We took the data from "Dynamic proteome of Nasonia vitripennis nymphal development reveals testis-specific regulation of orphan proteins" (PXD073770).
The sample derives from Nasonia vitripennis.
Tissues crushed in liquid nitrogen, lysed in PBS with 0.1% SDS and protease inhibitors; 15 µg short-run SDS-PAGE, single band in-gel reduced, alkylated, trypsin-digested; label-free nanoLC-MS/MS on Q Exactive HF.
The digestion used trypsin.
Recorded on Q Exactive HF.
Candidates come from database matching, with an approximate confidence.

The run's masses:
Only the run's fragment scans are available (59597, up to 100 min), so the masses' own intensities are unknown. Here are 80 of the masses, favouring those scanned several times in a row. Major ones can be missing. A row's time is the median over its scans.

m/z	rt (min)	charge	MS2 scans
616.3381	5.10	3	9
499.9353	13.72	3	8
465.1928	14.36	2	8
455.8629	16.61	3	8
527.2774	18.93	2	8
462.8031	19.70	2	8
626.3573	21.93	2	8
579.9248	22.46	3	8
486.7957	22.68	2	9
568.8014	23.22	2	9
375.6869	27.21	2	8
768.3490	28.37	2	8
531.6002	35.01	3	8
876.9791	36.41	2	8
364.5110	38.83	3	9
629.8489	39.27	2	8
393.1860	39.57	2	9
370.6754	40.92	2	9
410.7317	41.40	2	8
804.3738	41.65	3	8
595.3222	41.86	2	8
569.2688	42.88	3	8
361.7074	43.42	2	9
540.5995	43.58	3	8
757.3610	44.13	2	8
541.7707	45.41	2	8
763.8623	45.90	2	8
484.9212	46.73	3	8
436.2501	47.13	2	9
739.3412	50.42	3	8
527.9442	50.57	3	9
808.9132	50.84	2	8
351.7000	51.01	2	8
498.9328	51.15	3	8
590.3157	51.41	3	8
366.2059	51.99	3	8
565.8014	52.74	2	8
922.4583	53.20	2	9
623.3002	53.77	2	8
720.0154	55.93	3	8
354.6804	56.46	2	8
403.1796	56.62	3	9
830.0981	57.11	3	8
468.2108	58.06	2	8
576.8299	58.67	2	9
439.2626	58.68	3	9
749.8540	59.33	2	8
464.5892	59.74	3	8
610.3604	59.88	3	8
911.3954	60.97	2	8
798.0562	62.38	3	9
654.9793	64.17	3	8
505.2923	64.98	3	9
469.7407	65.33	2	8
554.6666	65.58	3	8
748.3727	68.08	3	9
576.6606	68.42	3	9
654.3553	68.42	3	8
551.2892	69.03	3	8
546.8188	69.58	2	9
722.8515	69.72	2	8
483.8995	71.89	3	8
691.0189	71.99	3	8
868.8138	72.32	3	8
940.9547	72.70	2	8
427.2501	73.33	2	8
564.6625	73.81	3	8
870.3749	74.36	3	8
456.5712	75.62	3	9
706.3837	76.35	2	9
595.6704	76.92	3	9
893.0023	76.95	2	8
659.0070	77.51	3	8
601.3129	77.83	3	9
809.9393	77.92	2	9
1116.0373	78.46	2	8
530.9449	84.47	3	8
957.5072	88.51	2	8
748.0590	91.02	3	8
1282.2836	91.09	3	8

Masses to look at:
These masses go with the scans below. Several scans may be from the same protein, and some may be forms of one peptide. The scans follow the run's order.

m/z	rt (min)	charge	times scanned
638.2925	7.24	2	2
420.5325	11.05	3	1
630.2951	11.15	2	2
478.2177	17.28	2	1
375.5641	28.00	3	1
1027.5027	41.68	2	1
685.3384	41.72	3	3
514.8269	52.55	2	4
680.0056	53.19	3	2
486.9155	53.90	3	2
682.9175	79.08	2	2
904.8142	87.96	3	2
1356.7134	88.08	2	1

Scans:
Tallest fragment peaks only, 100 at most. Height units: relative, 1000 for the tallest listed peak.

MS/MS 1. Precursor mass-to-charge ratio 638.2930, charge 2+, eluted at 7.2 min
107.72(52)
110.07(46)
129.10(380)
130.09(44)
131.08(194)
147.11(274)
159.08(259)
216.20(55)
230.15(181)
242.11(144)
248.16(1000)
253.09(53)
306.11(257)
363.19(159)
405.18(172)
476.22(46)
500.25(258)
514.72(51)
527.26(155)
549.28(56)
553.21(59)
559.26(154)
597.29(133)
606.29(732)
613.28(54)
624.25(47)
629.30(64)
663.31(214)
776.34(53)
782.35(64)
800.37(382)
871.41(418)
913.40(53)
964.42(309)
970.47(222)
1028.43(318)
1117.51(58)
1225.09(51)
Likeliest peptide: SAM[Oxidation]VAHYHDTK 99%
From: Eukaryotic translation initiation factor 3 subunit A (100116055, A0A7M7GFH7)
Interpreted peaks:
- 248.16: y2
- 606.29: p-CH4SO 2+
- 871.41: y7
- 800.37: y6
- 129.10: y1-H2O
- 1028.43: b9
- 964.42: b9-CH4SO
- 147.11: y1
- 159.08: b2
- 500.25: y4
- 306.11: b3
- 970.47: y8
- 663.31: y5
- 131.08: a2
- 230.15: y2-H2O
- 405.18: b4
- 363.19: y3
- 527.26: y9-CH4SO 2+
- 559.26: y9 2+
- 242.11: b3-CH4SO
- 782.35: y6-H2O
- 1117.51: y9
- 549.28: b6-CH4SO
- 613.28: b6
- 253.09: int HD
- 776.34: b7
- 913.40: b8
- 514.72: b9 2+
- 110.07: imm H
- 476.22: b5
- 130.09: y1-NH3

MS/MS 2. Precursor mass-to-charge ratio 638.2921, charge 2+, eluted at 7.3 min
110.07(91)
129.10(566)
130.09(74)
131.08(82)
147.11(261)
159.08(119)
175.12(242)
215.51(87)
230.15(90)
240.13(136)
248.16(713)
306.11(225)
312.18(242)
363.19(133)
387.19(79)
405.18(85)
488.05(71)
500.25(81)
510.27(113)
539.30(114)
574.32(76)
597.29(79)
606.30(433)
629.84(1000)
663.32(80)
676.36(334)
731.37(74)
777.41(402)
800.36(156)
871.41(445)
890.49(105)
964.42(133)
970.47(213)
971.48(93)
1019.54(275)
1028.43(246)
Same precursor as scan 1 and at about the same time. The peaks in common include scan 1's y1, y2, y3, y4, y5, y6, y7 and y8.
Likeliest peptide: SAM[Oxidation]VAHYHDTK 99%
From: Eukaryotic translation initiation factor 3 subunit A (100116055, A0A7M7GFH7)
Interpreted peaks:
- 248.16: y2
- 129.10: y1-H2O
- 871.41: y7
- 606.30: p-CH4SO 2+
- 147.11: y1
- 1028.43: b9
- 306.11: b3
- 970.47: y8
- 800.36: y6
- 363.19: y3
- 964.42: b9-CH4SO
- 159.08: b2
- 110.07: imm H
- 230.15: y2-H2O
- 405.18: b4
- 131.08: a2
- 500.25: y4
- 663.32: y5
- 130.09: y1-NH3
Probably mixed in: EKELTHQVHR (2+), giving y1 175.12, y2 312.18, b3 387.19, y4 539.30, y5 676.36, y6 777.41, y7 890.49, y8 1019.54

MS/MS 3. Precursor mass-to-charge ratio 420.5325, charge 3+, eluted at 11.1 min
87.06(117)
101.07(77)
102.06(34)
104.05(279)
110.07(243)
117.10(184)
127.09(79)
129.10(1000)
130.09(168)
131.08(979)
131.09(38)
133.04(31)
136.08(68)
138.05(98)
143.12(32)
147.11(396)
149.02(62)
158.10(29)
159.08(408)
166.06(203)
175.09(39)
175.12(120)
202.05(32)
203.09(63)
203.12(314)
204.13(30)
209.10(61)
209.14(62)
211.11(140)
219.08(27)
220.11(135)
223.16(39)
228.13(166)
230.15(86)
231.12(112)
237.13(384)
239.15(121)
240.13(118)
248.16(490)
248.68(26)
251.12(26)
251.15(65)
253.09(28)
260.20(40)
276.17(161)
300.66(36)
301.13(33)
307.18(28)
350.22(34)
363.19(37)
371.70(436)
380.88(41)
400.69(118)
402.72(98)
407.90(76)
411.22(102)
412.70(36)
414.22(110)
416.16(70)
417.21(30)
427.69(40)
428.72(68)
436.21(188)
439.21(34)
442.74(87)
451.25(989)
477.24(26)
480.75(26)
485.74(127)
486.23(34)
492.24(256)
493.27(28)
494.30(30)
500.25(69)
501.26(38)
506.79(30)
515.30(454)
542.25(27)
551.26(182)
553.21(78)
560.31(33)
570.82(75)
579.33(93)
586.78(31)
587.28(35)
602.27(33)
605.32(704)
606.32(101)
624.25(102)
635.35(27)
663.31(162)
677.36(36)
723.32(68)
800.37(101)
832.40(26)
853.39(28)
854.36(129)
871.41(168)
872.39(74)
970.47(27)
Relative to scan 2, this peptide measures about 15.99 Da lighter. Recurring here: that scan's y1, y2, y3, y4, y5, y6, y7 and y8.
Likeliest peptide: SAMVAHYHDTK 99%
From: Eukaryotic translation initiation factor 3 subunit A (100116055, A0A7M7GFH7)
Interpreted peaks:
- 129.10: y1-H2O
- 131.08: a2
- 248.16: y2
- 159.08: b2
- 147.11: y1
- 104.05: imm M
- 110.07: imm H
- 436.21: y7 2+
- 551.26: y9 2+
- 130.09: y1-NH3
- 871.41: y7
- 663.31: y5
- 485.74: y8 2+
- 400.69: y6 2+
- 800.37: y6
- 230.15: y2-H2O
- 553.21: int HYHD
- 416.16: int YHD
- 500.25: y4
- 136.08: imm Y
- 427.69: y7-NH3 2+
- 363.19: y3
- 587.28: y10 2+ isotope
- 439.21: int MVAH
- 586.78: y10 2+
- 853.39: y7-H2O
- 542.25: y9-H2O 2+
- 970.47: y8

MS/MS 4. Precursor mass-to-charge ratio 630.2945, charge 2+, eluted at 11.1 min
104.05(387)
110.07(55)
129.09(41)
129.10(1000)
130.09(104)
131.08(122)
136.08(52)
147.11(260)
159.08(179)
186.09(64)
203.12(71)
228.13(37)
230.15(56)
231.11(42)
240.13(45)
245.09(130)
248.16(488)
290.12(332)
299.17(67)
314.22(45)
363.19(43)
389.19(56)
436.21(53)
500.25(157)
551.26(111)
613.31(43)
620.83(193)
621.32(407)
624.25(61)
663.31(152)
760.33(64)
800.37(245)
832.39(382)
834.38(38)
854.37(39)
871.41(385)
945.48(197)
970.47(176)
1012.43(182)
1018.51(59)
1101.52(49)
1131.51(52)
The same neutral mass as scan 3, in a different charge state and at about the same time. The peaks in common include scan 3's y3, y4, y5, y6, y7, y7 2+, y8 and y9 2+.
Likeliest peptide: SAMVAHYHDTK 99%
From: Eukaryotic translation initiation factor 3 subunit A (100116055, A0A7M7GFH7)
Interpreted peaks:
- 129.10: y1-H2O
- 248.16: y2
- 104.05: imm M
- 871.41: y7
- 290.12: b3
- 147.11: y1
- 800.37: y6
- 1012.43: b9
- 159.08: b2
- 970.47: y8
- 500.25: y4
- 663.31: y5
- 131.08: a2
- 551.26: y9 2+
- 130.09: y1-NH3
- 203.12: int MV-CO
- 760.33: b7
- 389.19: b4
- 230.15: y2-H2O
- 110.07: imm H
- 436.21: y7 2+
- 136.08: imm Y
- 1101.52: y9
- 363.19: y3
- 231.11: int MV
- 854.37: y7-NH3

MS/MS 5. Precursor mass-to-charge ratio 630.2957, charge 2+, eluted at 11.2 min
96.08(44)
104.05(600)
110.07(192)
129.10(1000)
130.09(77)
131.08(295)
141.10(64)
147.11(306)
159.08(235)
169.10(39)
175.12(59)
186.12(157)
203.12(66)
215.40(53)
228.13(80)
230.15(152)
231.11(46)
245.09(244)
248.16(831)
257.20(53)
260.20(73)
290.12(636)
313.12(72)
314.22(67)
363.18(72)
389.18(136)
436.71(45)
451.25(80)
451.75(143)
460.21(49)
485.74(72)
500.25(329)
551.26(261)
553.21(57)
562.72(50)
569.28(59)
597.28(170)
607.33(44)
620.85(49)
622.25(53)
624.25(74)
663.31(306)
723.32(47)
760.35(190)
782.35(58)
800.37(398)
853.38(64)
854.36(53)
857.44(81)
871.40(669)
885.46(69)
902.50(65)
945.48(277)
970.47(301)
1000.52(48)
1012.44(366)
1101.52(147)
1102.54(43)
Same neutral mass as scan 3, in a different charge state and at about the same time. The peaks in common include that scan's y3, y4, y5, y6, y7, y8, y8 2+ and y9 2+.
Likeliest peptide: SAMVAHYHDTK 99%
From: Eukaryotic translation initiation factor 3 subunit A (100116055, A0A7M7GFH7)
Interpreted peaks:
- 129.10: y1-H2O
- 248.16: y2
- 871.40: y7
- 290.12: b3
- 104.05: imm M
- 800.37: y6
- 1012.44: b9
- 500.25: y4
- 663.31: y5
- 147.11: y1
- 970.47: y8
- 131.08: a2
- 551.26: y9 2+
- 159.08: b2
- 110.07: imm H
- 760.35: b7
- 597.28: b6
- 230.15: y2-H2O
- 1101.52: y9
- 389.18: b4
- 130.09: y1-NH3
- 363.18: y3
- 485.74: y8 2+
- 203.12: int MV-CO
- 569.28: a6
- 553.21: int HYHD
- 231.11: int MV

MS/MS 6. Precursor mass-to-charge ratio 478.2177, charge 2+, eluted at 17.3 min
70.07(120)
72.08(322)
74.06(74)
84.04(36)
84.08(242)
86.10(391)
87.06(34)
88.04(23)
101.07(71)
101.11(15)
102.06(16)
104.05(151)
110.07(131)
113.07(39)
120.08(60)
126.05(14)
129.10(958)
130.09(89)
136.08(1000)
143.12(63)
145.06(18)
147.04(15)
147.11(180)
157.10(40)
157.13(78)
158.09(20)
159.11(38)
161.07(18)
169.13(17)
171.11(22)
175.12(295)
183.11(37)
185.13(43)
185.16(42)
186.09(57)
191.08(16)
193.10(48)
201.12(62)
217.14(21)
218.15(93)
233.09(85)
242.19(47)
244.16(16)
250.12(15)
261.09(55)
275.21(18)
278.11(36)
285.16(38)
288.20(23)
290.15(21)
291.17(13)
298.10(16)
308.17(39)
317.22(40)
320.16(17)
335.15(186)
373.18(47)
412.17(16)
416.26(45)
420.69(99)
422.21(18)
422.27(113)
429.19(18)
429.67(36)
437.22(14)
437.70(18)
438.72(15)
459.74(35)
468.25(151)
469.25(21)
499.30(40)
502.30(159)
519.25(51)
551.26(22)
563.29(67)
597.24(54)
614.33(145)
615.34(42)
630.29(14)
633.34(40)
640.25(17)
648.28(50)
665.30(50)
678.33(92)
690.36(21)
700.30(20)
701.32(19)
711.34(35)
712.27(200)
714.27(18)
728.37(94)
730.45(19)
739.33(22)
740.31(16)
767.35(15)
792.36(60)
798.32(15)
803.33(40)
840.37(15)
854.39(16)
Likeliest peptide: YNDM[Oxidation]QIR 99%
From: Eukaryotic translation initiation factor 3 subunit A (100116055, A0A7M7GFH7)
Interpreted peaks:
- 136.08: imm Y
- 86.10: imm L/I
- 175.12: y1
- 104.05: imm M
- 614.33: y5-CH4SO
- 728.37: y6-CH4SO
- 678.33: y5
- 101.07: imm Q
- 563.29: y4
- 792.36: y6
- 261.09: b2-NH3
- 416.26: y3
- 499.30: y4-CH4SO
- 84.04: imm Q-NH3
- 278.11: b2
- 87.06: imm N
- 288.20: y2
- 88.04: imm D
- 158.09: y1-NH3
- 250.12: a2

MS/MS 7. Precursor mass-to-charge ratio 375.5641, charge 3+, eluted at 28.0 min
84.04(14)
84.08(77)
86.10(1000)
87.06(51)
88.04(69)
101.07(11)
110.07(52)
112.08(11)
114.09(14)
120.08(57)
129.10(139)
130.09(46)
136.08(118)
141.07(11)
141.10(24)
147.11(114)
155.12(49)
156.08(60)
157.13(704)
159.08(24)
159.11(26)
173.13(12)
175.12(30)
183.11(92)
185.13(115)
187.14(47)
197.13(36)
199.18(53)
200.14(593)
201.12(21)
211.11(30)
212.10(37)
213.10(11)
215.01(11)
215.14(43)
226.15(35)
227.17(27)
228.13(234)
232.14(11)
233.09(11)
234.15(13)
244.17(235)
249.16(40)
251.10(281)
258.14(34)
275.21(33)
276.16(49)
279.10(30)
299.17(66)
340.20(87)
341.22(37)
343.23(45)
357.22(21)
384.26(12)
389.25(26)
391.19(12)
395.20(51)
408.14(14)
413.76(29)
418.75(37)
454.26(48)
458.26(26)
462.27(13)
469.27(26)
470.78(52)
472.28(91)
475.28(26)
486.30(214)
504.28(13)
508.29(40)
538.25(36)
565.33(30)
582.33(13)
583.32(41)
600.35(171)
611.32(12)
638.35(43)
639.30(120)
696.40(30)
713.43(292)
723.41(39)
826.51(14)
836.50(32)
Likeliest peptide: AINIINPNKK 99%
From: Eukaryotic translation initiation factor 3 subunit A (100116055, A0A7M7GFH7)
Interpreted peaks:
- 86.10: imm L/I
- 157.13: a2
- 200.14: int IN-CO
- 713.43: y6
- 228.13: int IN
- 486.30: y4
- 600.35: y5
- 129.10: y1-H2O
- 185.13: b2
- 147.11: y1
- 340.20: int PNK
- 84.08: imm K-NH3
- 299.17: b3
- 199.18: int II-CO
- 470.78: y8 2+
- 87.06: imm N
- 130.09: y1-NH3
- 583.32: y5-NH3
- 341.22: int INI
- 212.10: int NP
- 275.21: y2
- 696.40: y6-NH3
- 413.76: y7 2+
- 227.17: int II
- 389.25: y3
- 469.27: y4-NH3
- 357.22: y6 2+
- 826.51: y7
- 462.27: y8-NH3 2+

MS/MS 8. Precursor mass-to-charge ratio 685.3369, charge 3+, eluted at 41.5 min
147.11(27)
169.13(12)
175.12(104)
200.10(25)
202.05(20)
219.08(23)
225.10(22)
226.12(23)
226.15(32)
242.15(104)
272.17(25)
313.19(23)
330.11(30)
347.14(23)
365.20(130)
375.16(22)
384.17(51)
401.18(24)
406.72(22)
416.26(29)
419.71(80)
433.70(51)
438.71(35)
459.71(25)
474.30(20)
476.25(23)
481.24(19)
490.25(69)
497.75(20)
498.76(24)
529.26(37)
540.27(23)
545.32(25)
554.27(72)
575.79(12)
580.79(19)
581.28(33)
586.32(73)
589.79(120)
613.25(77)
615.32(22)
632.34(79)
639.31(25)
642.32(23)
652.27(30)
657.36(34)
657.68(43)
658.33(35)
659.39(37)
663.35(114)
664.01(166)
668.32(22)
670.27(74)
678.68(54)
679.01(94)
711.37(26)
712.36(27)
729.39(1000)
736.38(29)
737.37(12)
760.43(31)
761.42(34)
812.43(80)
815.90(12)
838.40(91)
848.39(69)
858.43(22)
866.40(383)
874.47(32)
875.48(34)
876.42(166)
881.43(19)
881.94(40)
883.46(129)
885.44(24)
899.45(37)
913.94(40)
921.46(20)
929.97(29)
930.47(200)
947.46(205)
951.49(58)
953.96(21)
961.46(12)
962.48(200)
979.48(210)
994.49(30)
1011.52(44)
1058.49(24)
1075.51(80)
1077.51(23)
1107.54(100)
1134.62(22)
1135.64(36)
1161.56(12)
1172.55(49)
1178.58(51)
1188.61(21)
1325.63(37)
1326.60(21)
Likeliest peptide: EDRPDGPVLQAM[Oxidation]PSEQIR 99%
From: Eukaryotic translation initiation factor 3 subunit A (100116055, A0A7M7GFH7)
Interpreted peaks:
- 729.39: y6
- 866.40: b8
- 979.48: b9
- 947.46: y8
- 664.01: p-CH4SO 3+
- 876.42: y7
- 365.20: y6 2+
- 883.46: y8-CH4SO
- 589.79: b11 2+
- 242.15: int LQ
- 175.12: y1
- 1107.54: b10
- 838.40: a8
- 812.43: y7-CH4SO
- 1075.51: y9
- 632.34: y5
- 613.25: b5
- 670.27: b6
- 554.27: b10 2+
- 490.25: b9 2+
- 848.39: b8-H2O
- 951.49: a9
- 1178.58: b11
- 384.17: b7 2+
- 433.70: b8 2+
- 1011.52: y9-CH4SO
- 529.26: y9-H2O 2+
- 438.71: y7 2+
- 581.28: b11-NH3 2+
- 652.27: b6-H2O
- 416.26: y3
- 712.36: y6-NH3
- 711.37: y6-H2O
- 200.10: int QA
- 1058.49: y9-NH3
- 401.18: b3
- 347.14: int QAM[Oxidation]
- 313.19: int LQA
- 219.08: int AM[Oxidation]
- 375.16: b7-H2O 2+
- 406.72: y7-CH4SO 2+
- 1188.61: y10
- 580.79: b11-H2O 2+
- 481.24: b9-H2O 2+
- 961.46: b9-H2O
- 1161.56: b11-NH3
Probably mixed in: KPGM[Oxidation]TRDDLFNTNASIVR (3+), giving b2 226.15, y4 474.30, y7 760.43, y8 874.47, y10 1134.62

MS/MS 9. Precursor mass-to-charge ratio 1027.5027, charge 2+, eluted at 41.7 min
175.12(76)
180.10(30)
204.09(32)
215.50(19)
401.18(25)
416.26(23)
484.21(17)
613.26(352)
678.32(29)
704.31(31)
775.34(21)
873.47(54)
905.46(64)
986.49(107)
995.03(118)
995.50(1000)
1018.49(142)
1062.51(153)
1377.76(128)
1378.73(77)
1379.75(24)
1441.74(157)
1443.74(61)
Same neutral mass as scan 8, in a different charge state and at about the same time. Shared peaks include that scan's b3, b5, y1 and y3.
Likeliest peptide: EDRPDGPVLQAM[Oxidation]PSEQIR 90%
From: Eukaryotic translation initiation factor 3 subunit A (100116055, A0A7M7GFH7)
Interpreted peaks:
- 995.50: p-CH4SO 2+
- 613.26: b5
- 1441.74: y13
- 1018.49: p-H2O 2+
- 175.12: y1
- 905.46: y16 2+
- 873.47: y16-CH4SO 2+
- 401.18: b3
- 416.26: y3
- 484.21: int DRPD

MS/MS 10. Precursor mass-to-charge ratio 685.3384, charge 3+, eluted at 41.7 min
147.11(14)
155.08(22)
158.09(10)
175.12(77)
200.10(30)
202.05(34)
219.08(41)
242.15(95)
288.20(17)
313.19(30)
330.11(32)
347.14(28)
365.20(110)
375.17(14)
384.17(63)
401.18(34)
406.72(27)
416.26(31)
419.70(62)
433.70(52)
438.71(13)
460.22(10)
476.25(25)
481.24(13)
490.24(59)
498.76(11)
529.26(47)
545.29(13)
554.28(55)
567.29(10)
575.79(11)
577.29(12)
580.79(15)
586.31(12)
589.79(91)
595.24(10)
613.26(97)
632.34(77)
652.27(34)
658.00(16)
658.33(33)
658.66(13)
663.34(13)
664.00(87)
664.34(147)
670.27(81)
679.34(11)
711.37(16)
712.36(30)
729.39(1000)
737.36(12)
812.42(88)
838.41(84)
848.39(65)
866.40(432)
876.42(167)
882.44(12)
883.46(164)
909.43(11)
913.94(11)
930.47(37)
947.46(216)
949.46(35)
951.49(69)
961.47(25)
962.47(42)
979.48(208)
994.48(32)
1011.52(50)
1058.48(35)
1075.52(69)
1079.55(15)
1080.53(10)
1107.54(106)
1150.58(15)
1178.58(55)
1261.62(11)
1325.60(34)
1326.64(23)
The same neutral mass as scan 9, in a different charge state and at about the same time. Recurring here: scan 9's b3, b5, y1 and y3.
Likeliest peptide: EDRPDGPVLQAM[Oxidation]PSEQIR 99%
From: Eukaryotic translation initiation factor 3 subunit A (100116055, A0A7M7GFH7)
Interpreted peaks:
- 729.39: y6
- 866.40: b8
- 947.46: y8
- 979.48: b9
- 876.42: y7
- 883.46: y8-CH4SO
- 664.34: p-CH4SO 3+ isotope
- 365.20: y6 2+
- 1107.54: b10
- 613.26: b5
- 242.15: int LQ
- 589.79: b11 2+
- 812.42: y7-CH4SO
- 664.00: p-CH4SO 3+
- 838.41: a8
- 670.27: b6
- 175.12: y1
- 632.34: y5
- 1075.52: y9
- 951.49: a9
- 848.39: b8-H2O
- 384.17: b7 2+
- 490.24: b9 2+
- 554.28: b10 2+
- 1178.58: b11
- 433.70: b8 2+
- 1011.52: y9-CH4SO
- 529.26: y9-H2O 2+
- 962.47: b9-NH3
- 219.08: int AM[Oxidation]
- 1058.48: y9-NH3
- 652.27: b6-H2O
- 1325.60: b12
- 401.18: b3
- 416.26: y3
- 712.36: y6-NH3
- 200.10: int QA
- 313.19: int LQA
- 347.14: int QAM[Oxidation]
- 406.72: y7-CH4SO 2+
- 961.47: b9-H2O
- 155.08: int GP
- 288.20: y2
- 711.37: y6-H2O
- 1079.55: a10
- 580.79: b11-H2O 2+
- 1150.58: a11
- 375.17: b7-H2O 2+
- 438.71: y7 2+
- 481.24: b9-H2O 2+
- 679.34: p-H2O 3+
- 1261.62: b12-CH4SO
- 595.24: b5-H2O
- 158.09: y1-NH3
- 460.22: int LQAM[Oxidation]

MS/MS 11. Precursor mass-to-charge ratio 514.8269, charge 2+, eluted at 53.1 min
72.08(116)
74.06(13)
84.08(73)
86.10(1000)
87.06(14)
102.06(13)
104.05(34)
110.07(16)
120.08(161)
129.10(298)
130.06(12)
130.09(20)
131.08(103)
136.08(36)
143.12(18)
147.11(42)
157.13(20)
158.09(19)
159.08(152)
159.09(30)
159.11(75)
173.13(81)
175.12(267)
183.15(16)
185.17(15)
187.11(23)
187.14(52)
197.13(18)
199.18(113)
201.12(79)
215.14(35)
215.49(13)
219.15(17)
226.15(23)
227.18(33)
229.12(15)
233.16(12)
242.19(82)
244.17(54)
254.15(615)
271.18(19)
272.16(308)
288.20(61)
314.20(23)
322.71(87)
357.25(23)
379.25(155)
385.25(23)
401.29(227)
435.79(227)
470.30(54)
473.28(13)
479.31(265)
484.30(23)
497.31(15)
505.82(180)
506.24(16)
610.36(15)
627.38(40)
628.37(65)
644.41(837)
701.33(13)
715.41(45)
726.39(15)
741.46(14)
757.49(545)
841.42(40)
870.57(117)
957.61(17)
Likeliest peptide: ASLLKDIIR 99%
From: Eukaryotic translation initiation factor 3 subunit A (100116055, A0A7M7GFH7)
Interpreted peaks:
- 86.10: imm L/I
- 644.41: y5
- 254.15: b3-H2O
- 757.49: y6
- 272.16: b3
- 175.12: y1
- 479.31: y8 2+
- 401.29: y3
- 435.79: y7 2+
- 505.82: p-H2O 2+
- 379.25: y6 2+
- 159.08: b2
- 870.57: y7
- 199.18: int LL-CO
- 131.08: a2
- 322.71: y5 2+
- 242.19: int LK
- 173.13: int SL-CO
- 201.12: int SL
- 84.08: imm K-NH3
- 628.37: b6
- 288.20: y2
- 470.30: y8-H2O 2+
- 244.17: a3
- 627.38: y5-NH3
- 227.18: int LL
- 314.20: y5-NH3 2+
- 385.25: b4
- 357.25: a4
- 271.18: y2-NH3
- 158.09: y1-NH3
- 957.61: y8
- 610.36: b6-H2O
- 229.12: int DI

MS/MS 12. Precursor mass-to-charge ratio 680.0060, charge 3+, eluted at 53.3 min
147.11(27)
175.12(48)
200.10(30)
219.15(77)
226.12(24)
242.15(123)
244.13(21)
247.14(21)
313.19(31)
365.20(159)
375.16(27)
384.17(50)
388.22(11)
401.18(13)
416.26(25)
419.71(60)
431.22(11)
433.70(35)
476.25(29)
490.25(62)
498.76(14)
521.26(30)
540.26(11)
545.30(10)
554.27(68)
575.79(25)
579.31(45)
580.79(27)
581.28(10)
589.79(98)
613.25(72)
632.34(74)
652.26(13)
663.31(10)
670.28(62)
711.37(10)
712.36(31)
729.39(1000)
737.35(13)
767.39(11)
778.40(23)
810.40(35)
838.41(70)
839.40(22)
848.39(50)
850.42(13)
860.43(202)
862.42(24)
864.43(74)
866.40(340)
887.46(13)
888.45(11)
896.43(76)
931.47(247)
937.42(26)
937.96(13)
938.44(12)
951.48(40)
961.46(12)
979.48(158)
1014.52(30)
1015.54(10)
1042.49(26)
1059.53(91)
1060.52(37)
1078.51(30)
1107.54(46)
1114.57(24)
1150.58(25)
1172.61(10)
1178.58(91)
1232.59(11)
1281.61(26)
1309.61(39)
Compared with scan 8, this peptide measures about 15.99 Da lighter. Recurring here: that scan's b10 2+, b11, b11 2+, y1, y3, y5, y6 and y6 2+. Moved by the same mass: scan 8's y7 to 860.43, y8 to 931.47, y9 to 1059.53, y10 to 1172.61.
Likeliest peptide: EDRPDGPVLQAMPSEQIR 99%
From: Eukaryotic translation initiation factor 3 subunit A (100116055, A0A7M7GFH7)
Interpreted peaks:
- 729.39: y6
- 866.40: b8
- 931.47: y8
- 860.43: y7
- 365.20: y6 2+
- 979.48: b9
- 242.15: int LQ
- 589.79: b11 2+
- 1178.58: b11
- 1059.53: y9
- 632.34: y5
- 613.25: b5
- 838.41: a8
- 554.27: b10 2+
- 490.25: b9 2+
- 670.28: b6
- 384.17: b7 2+
- 848.39: b8-H2O
- 175.12: y1
- 1107.54: b10
- 579.31: int PDGPVL
- 951.48: a9
- 1309.61: b12
- 433.70: b8 2+
- 313.19: int LQA
- 712.36: y6-NH3
- 521.26: y9-H2O 2+
- 200.10: int QA
- 375.16: b7-H2O 2+
- 580.79: b11-H2O 2+
- 1042.49: y9-NH3
- 416.26: y3
- 1150.58: a11
- 401.18: b3
- 652.26: b6-H2O
- 961.46: b9-H2O
- 711.37: y6-H2O
- 1172.61: y10
- 545.30: y4
- 581.28: b11-NH3 2+

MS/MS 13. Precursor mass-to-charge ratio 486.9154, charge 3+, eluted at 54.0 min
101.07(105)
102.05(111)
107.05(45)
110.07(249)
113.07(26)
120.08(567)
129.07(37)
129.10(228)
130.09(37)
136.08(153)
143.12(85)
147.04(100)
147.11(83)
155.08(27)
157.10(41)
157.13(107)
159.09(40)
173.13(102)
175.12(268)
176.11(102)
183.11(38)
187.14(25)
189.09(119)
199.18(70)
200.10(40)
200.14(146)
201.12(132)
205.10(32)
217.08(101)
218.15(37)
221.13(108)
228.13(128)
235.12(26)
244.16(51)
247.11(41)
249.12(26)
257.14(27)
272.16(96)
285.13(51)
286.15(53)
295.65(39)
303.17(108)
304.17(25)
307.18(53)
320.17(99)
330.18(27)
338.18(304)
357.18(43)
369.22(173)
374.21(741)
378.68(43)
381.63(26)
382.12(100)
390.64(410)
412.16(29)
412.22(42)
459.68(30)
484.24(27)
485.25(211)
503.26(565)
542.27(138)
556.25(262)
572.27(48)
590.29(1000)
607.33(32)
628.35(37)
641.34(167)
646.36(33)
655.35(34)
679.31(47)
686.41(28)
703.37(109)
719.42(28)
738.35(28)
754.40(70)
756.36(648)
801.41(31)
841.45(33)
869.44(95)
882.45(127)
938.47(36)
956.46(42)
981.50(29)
Likeliest peptide: SIHFGVDLSEAQR 99%
From: Eukaryotic translation initiation factor 3 subunit A (100116055, A0A7M7GFH7)
Interpreted peaks:
- 590.29: y5
- 374.21: y3
- 756.36: b7
- 120.08: imm F
- 503.26: y4
- 338.18: b3
- 175.12: y1
- 110.07: imm H
- 129.10: int GV-CO
- 485.25: b4
- 641.34: b6
- 542.27: b5
- 201.12: b2
- 189.09: int SE-CO
- 102.05: imm E
- 703.37: y6
- 303.17: y2
- 101.07: imm Q
- 173.13: a2
- 217.08: int SE
- 320.17: b3-H2O
- 869.44: b8
- 286.15: y2-NH3
- 285.13: int HF
- 572.27: y5-H2O
- 378.68: b7 2+
- 357.18: y3-NH3
- 157.10: int GV
- 200.10: int AQ
- 295.65: y5 2+
- 183.11: b2-H2O
- 938.47: b9-H2O
- 841.45: a8
- 205.10: int FG
- 738.35: b7-H2O
- 257.14: int HF-CO

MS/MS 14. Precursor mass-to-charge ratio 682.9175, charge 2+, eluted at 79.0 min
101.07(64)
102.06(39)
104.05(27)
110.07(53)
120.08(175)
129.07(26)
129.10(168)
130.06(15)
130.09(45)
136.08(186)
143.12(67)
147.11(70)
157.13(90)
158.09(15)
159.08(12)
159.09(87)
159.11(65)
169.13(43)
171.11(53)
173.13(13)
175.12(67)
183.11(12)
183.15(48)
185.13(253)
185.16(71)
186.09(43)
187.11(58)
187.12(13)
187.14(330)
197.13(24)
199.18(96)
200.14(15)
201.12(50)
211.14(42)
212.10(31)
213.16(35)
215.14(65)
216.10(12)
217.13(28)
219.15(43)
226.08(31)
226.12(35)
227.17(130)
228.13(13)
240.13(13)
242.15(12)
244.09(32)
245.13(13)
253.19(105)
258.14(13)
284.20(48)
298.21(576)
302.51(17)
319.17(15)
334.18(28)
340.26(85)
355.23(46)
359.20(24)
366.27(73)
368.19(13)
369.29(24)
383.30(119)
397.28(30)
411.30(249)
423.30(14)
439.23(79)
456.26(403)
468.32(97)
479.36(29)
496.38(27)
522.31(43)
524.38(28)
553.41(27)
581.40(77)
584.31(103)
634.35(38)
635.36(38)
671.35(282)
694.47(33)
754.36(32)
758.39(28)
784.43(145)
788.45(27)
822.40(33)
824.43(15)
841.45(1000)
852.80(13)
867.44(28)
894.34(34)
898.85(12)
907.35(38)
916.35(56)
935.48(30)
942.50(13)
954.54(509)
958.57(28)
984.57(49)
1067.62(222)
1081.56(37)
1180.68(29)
Likeliest peptide: LAILLGLSQPPSR 99%
From: Eukaryotic translation initiation factor 3 subunit A (100116055, A0A7M7GFH7)
Interpreted peaks:
- 841.45: y8
- 298.21: b3
- 954.54: y9
- 456.26: y4
- 671.35: y6
- 185.13: b2
- 411.30: b4
- 1067.62: y10
- 784.43: y7
- 227.17: int IL
- 383.30: a4
- 584.31: y5
- 199.18: int IL-CO
- 157.13: a2
- 340.26: int ILL
- 439.23: y4-NH3
- 581.40: b6
- 175.12: y1
- 143.12: int LG-CO
- 101.07: imm Q
- 171.11: int LG
- 201.12: int LS
- 284.20: int LLG
- 226.12: int QP
- 397.28: int ILLG
- 524.38: b5
- 553.41: a6
- 496.38: a5
- 359.20: y3
- 824.43: y8-NH3
- 158.09: y1-NH3
- 240.13: int GLS-H2O
- 173.13: int LS-CO
- 245.13: y2-NH3
- 258.14: int GLS
- 183.11: int LS-H2O
- 216.10: int SQ

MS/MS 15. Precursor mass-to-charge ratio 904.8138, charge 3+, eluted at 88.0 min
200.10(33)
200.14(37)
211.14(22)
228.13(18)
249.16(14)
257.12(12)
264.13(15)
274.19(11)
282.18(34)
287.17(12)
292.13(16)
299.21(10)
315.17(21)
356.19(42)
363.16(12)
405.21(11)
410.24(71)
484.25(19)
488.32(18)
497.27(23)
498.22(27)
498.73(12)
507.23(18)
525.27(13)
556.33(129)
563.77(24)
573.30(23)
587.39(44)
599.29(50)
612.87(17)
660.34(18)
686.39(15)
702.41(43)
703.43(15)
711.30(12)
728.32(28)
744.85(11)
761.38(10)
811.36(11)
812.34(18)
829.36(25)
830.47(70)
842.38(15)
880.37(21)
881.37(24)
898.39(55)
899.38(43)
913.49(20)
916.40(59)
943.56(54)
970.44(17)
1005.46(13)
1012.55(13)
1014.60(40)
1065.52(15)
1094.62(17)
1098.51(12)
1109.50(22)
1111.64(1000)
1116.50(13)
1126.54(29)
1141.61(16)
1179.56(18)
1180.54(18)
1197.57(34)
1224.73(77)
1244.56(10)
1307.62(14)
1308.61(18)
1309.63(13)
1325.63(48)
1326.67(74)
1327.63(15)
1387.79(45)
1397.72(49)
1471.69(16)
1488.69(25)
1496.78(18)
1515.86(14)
Likeliest peptide: NLQQDETSPLAQYIPALQDVTLVR 99%
From: Eukaryotic translation initiation factor 3 subunit A (100116055, A0A7M7GFH7)
Interpreted peaks:
- 1111.64: y10
- 556.33: y10 2+
- 1224.73: y11
- 410.24: int PLAQ
- 830.47: y7
- 916.40: b8
- 898.39: b8-H2O
- 943.56: y8
- 1325.63: b12
- 1387.79: y12
- 587.39: y5
- 702.41: y6
- 899.38: b8-NH3
- 356.19: b3
- 1014.60: y9
- 200.14: a2
- 282.18: int PLA
- 1197.57: b11
- 200.10: int AQ
- 1126.54: b10
- 728.32: b6
- 1488.69: b13
- 829.36: b7
- 573.30: int PLAQY
- 1109.50: b10-NH3
- 211.14: int PL
- 484.25: b4
- 1308.61: b12-NH3
- 228.13: b2
- 1179.56: b11-H2O
- 488.32: y4
- 1180.54: b11-NH3
- 812.34: b7-NH3
- 612.87: y11 2+
- 1094.62: y10-NH3
- 292.13: int QY
- 264.13: int QY-CO
- 686.39: int PLAQYI
- 1515.86: y13
- 1307.62: b12-H2O
- 525.27: int PALQD
- 257.12: int QQ
- 711.30: b6-NH3
- 363.16: int AQY
- 405.21: int QYI
- 811.36: b7-H2O
- 274.19: y2

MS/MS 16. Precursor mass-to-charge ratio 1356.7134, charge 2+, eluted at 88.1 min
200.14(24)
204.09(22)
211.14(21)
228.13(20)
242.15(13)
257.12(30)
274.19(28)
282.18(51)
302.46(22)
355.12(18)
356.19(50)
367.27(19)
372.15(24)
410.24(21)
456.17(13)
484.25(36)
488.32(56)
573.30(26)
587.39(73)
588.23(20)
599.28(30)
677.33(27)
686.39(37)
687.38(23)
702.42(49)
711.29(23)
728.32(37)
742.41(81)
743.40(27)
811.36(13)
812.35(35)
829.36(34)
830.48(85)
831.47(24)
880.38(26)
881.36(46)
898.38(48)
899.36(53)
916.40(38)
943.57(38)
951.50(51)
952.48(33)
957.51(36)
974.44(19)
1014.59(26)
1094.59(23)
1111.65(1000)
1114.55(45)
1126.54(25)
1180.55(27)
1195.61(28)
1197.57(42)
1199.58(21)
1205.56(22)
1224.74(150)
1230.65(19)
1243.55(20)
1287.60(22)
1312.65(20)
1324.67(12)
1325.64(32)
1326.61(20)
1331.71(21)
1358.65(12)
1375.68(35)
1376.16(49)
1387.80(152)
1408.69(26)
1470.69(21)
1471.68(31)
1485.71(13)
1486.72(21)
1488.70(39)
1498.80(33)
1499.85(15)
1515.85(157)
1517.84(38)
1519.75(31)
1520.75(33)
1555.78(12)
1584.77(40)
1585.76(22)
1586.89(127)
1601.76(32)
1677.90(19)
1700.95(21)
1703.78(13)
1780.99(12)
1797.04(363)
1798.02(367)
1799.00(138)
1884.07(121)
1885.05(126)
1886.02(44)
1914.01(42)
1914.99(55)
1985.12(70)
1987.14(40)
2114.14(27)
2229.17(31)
Same neutral mass as scan 15, in a different charge state and at about the same time. The peaks in common include that scan's y6, y7, y8, y9, y10, y11, y12 and y13.
Likeliest peptide: NLQQDETSPLAQYIPALQDVTLVR 99%
From: Eukaryotic translation initiation factor 3 subunit A (100116055, A0A7M7GFH7)
Interpreted peaks:
- 1111.65: y10
- 1797.04: y16
- 1515.85: y13
- 1387.80: y12
- 1224.74: y11
- 1586.89: y14
- 1884.07: y17
- 830.48: y7
- 587.39: y5
- 1985.12: y18
- 488.32: y4
- 899.36: b8-NH3
- 282.18: int PLA
- 356.19: b3
- 702.42: y6
- 898.38: b8-H2O
- 1197.57: b11
- 1584.77: b14-NH3
- 1488.70: b13
- 943.57: y8
- 916.40: b8
- 728.32: b6
- 686.39: int PLAQYI
- 484.25: b4
- 812.35: b7-NH3
- 829.36: b7
- 1498.80: y13-NH3
- 1325.64: b12
- 1601.76: b14
- 1471.68: b13-NH3
- 2229.17: y20
- 257.12: int QQ
- 599.28: b5
- 274.19: y2
- 2114.14: y19
- 1180.55: b11-NH3
- 1014.59: y9
- 1126.54: b10
- 372.15: int QQD
- 200.14: a2
- 711.29: b6-NH3
- 410.24: int PLAQ
- 1470.69: b13-H2O
- 211.14: int PL
- 228.13: b2
- 811.36: b7-H2O
- 242.15: int LQ

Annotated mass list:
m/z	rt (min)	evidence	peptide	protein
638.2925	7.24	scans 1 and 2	SAM[Oxidation]VAHYHDTK	Eukaryotic translation initiation factor 3 subunit A (A0A7M7GFH7)
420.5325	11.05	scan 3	SAMVAHYHDTK	Eukaryotic translation initiation factor 3 subunit A (A0A7M7GFH7)
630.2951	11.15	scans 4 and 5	SAMVAHYHDTK	Eukaryotic translation initiation factor 3 subunit A (A0A7M7GFH7)
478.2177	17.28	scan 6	YNDM[Oxidation]QIR	Eukaryotic translation initiation factor 3 subunit A (A0A7M7GFH7)
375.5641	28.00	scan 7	AINIINPNKK	Eukaryotic translation initiation factor 3 subunit A (A0A7M7GFH7)
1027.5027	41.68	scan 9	EDRPDGPVLQAM[Oxidation]PSEQIR	Eukaryotic translation initiation factor 3 subunit A (A0A7M7GFH7)
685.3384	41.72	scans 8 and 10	EDRPDGPVLQAM[Oxidation]PSEQIR	Eukaryotic translation initiation factor 3 subunit A (A0A7M7GFH7)
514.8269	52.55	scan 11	ASLLKDIIR	Eukaryotic translation initiation factor 3 subunit A (A0A7M7GFH7)
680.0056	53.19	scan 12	EDRPDGPVLQAMPSEQIR	Eukaryotic translation initiation factor 3 subunit A (A0A7M7GFH7)
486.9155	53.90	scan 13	SIHFGVDLSEAQR	Eukaryotic translation initiation factor 3 subunit A (A0A7M7GFH7)
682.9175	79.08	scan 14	LAILLGLSQPPSR	Eukaryotic translation initiation factor 3 subunit A (A0A7M7GFH7)
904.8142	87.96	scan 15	NLQQDETSPLAQYIPALQDVTLVR	Eukaryotic translation initiation factor 3 subunit A (A0A7M7GFH7)
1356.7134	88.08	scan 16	NLQQDETSPLAQYIPALQDVTLVR	Eukaryotic translation initiation factor 3 subunit A (A0A7M7GFH7)

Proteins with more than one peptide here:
- Scans 1, 2, 3, 4, 5, 6, 7, 8, 9, 10, 11, 12, 13, 14, 15 and 16: 8 peptides of Eukaryotic translation initiation factor 3 subunit A (100116055, A0A7M7GFH7). These scans cover residues 357-378, 415-438, 477-483, 490-520, 533-542 and 551-561 of its 1083 residues.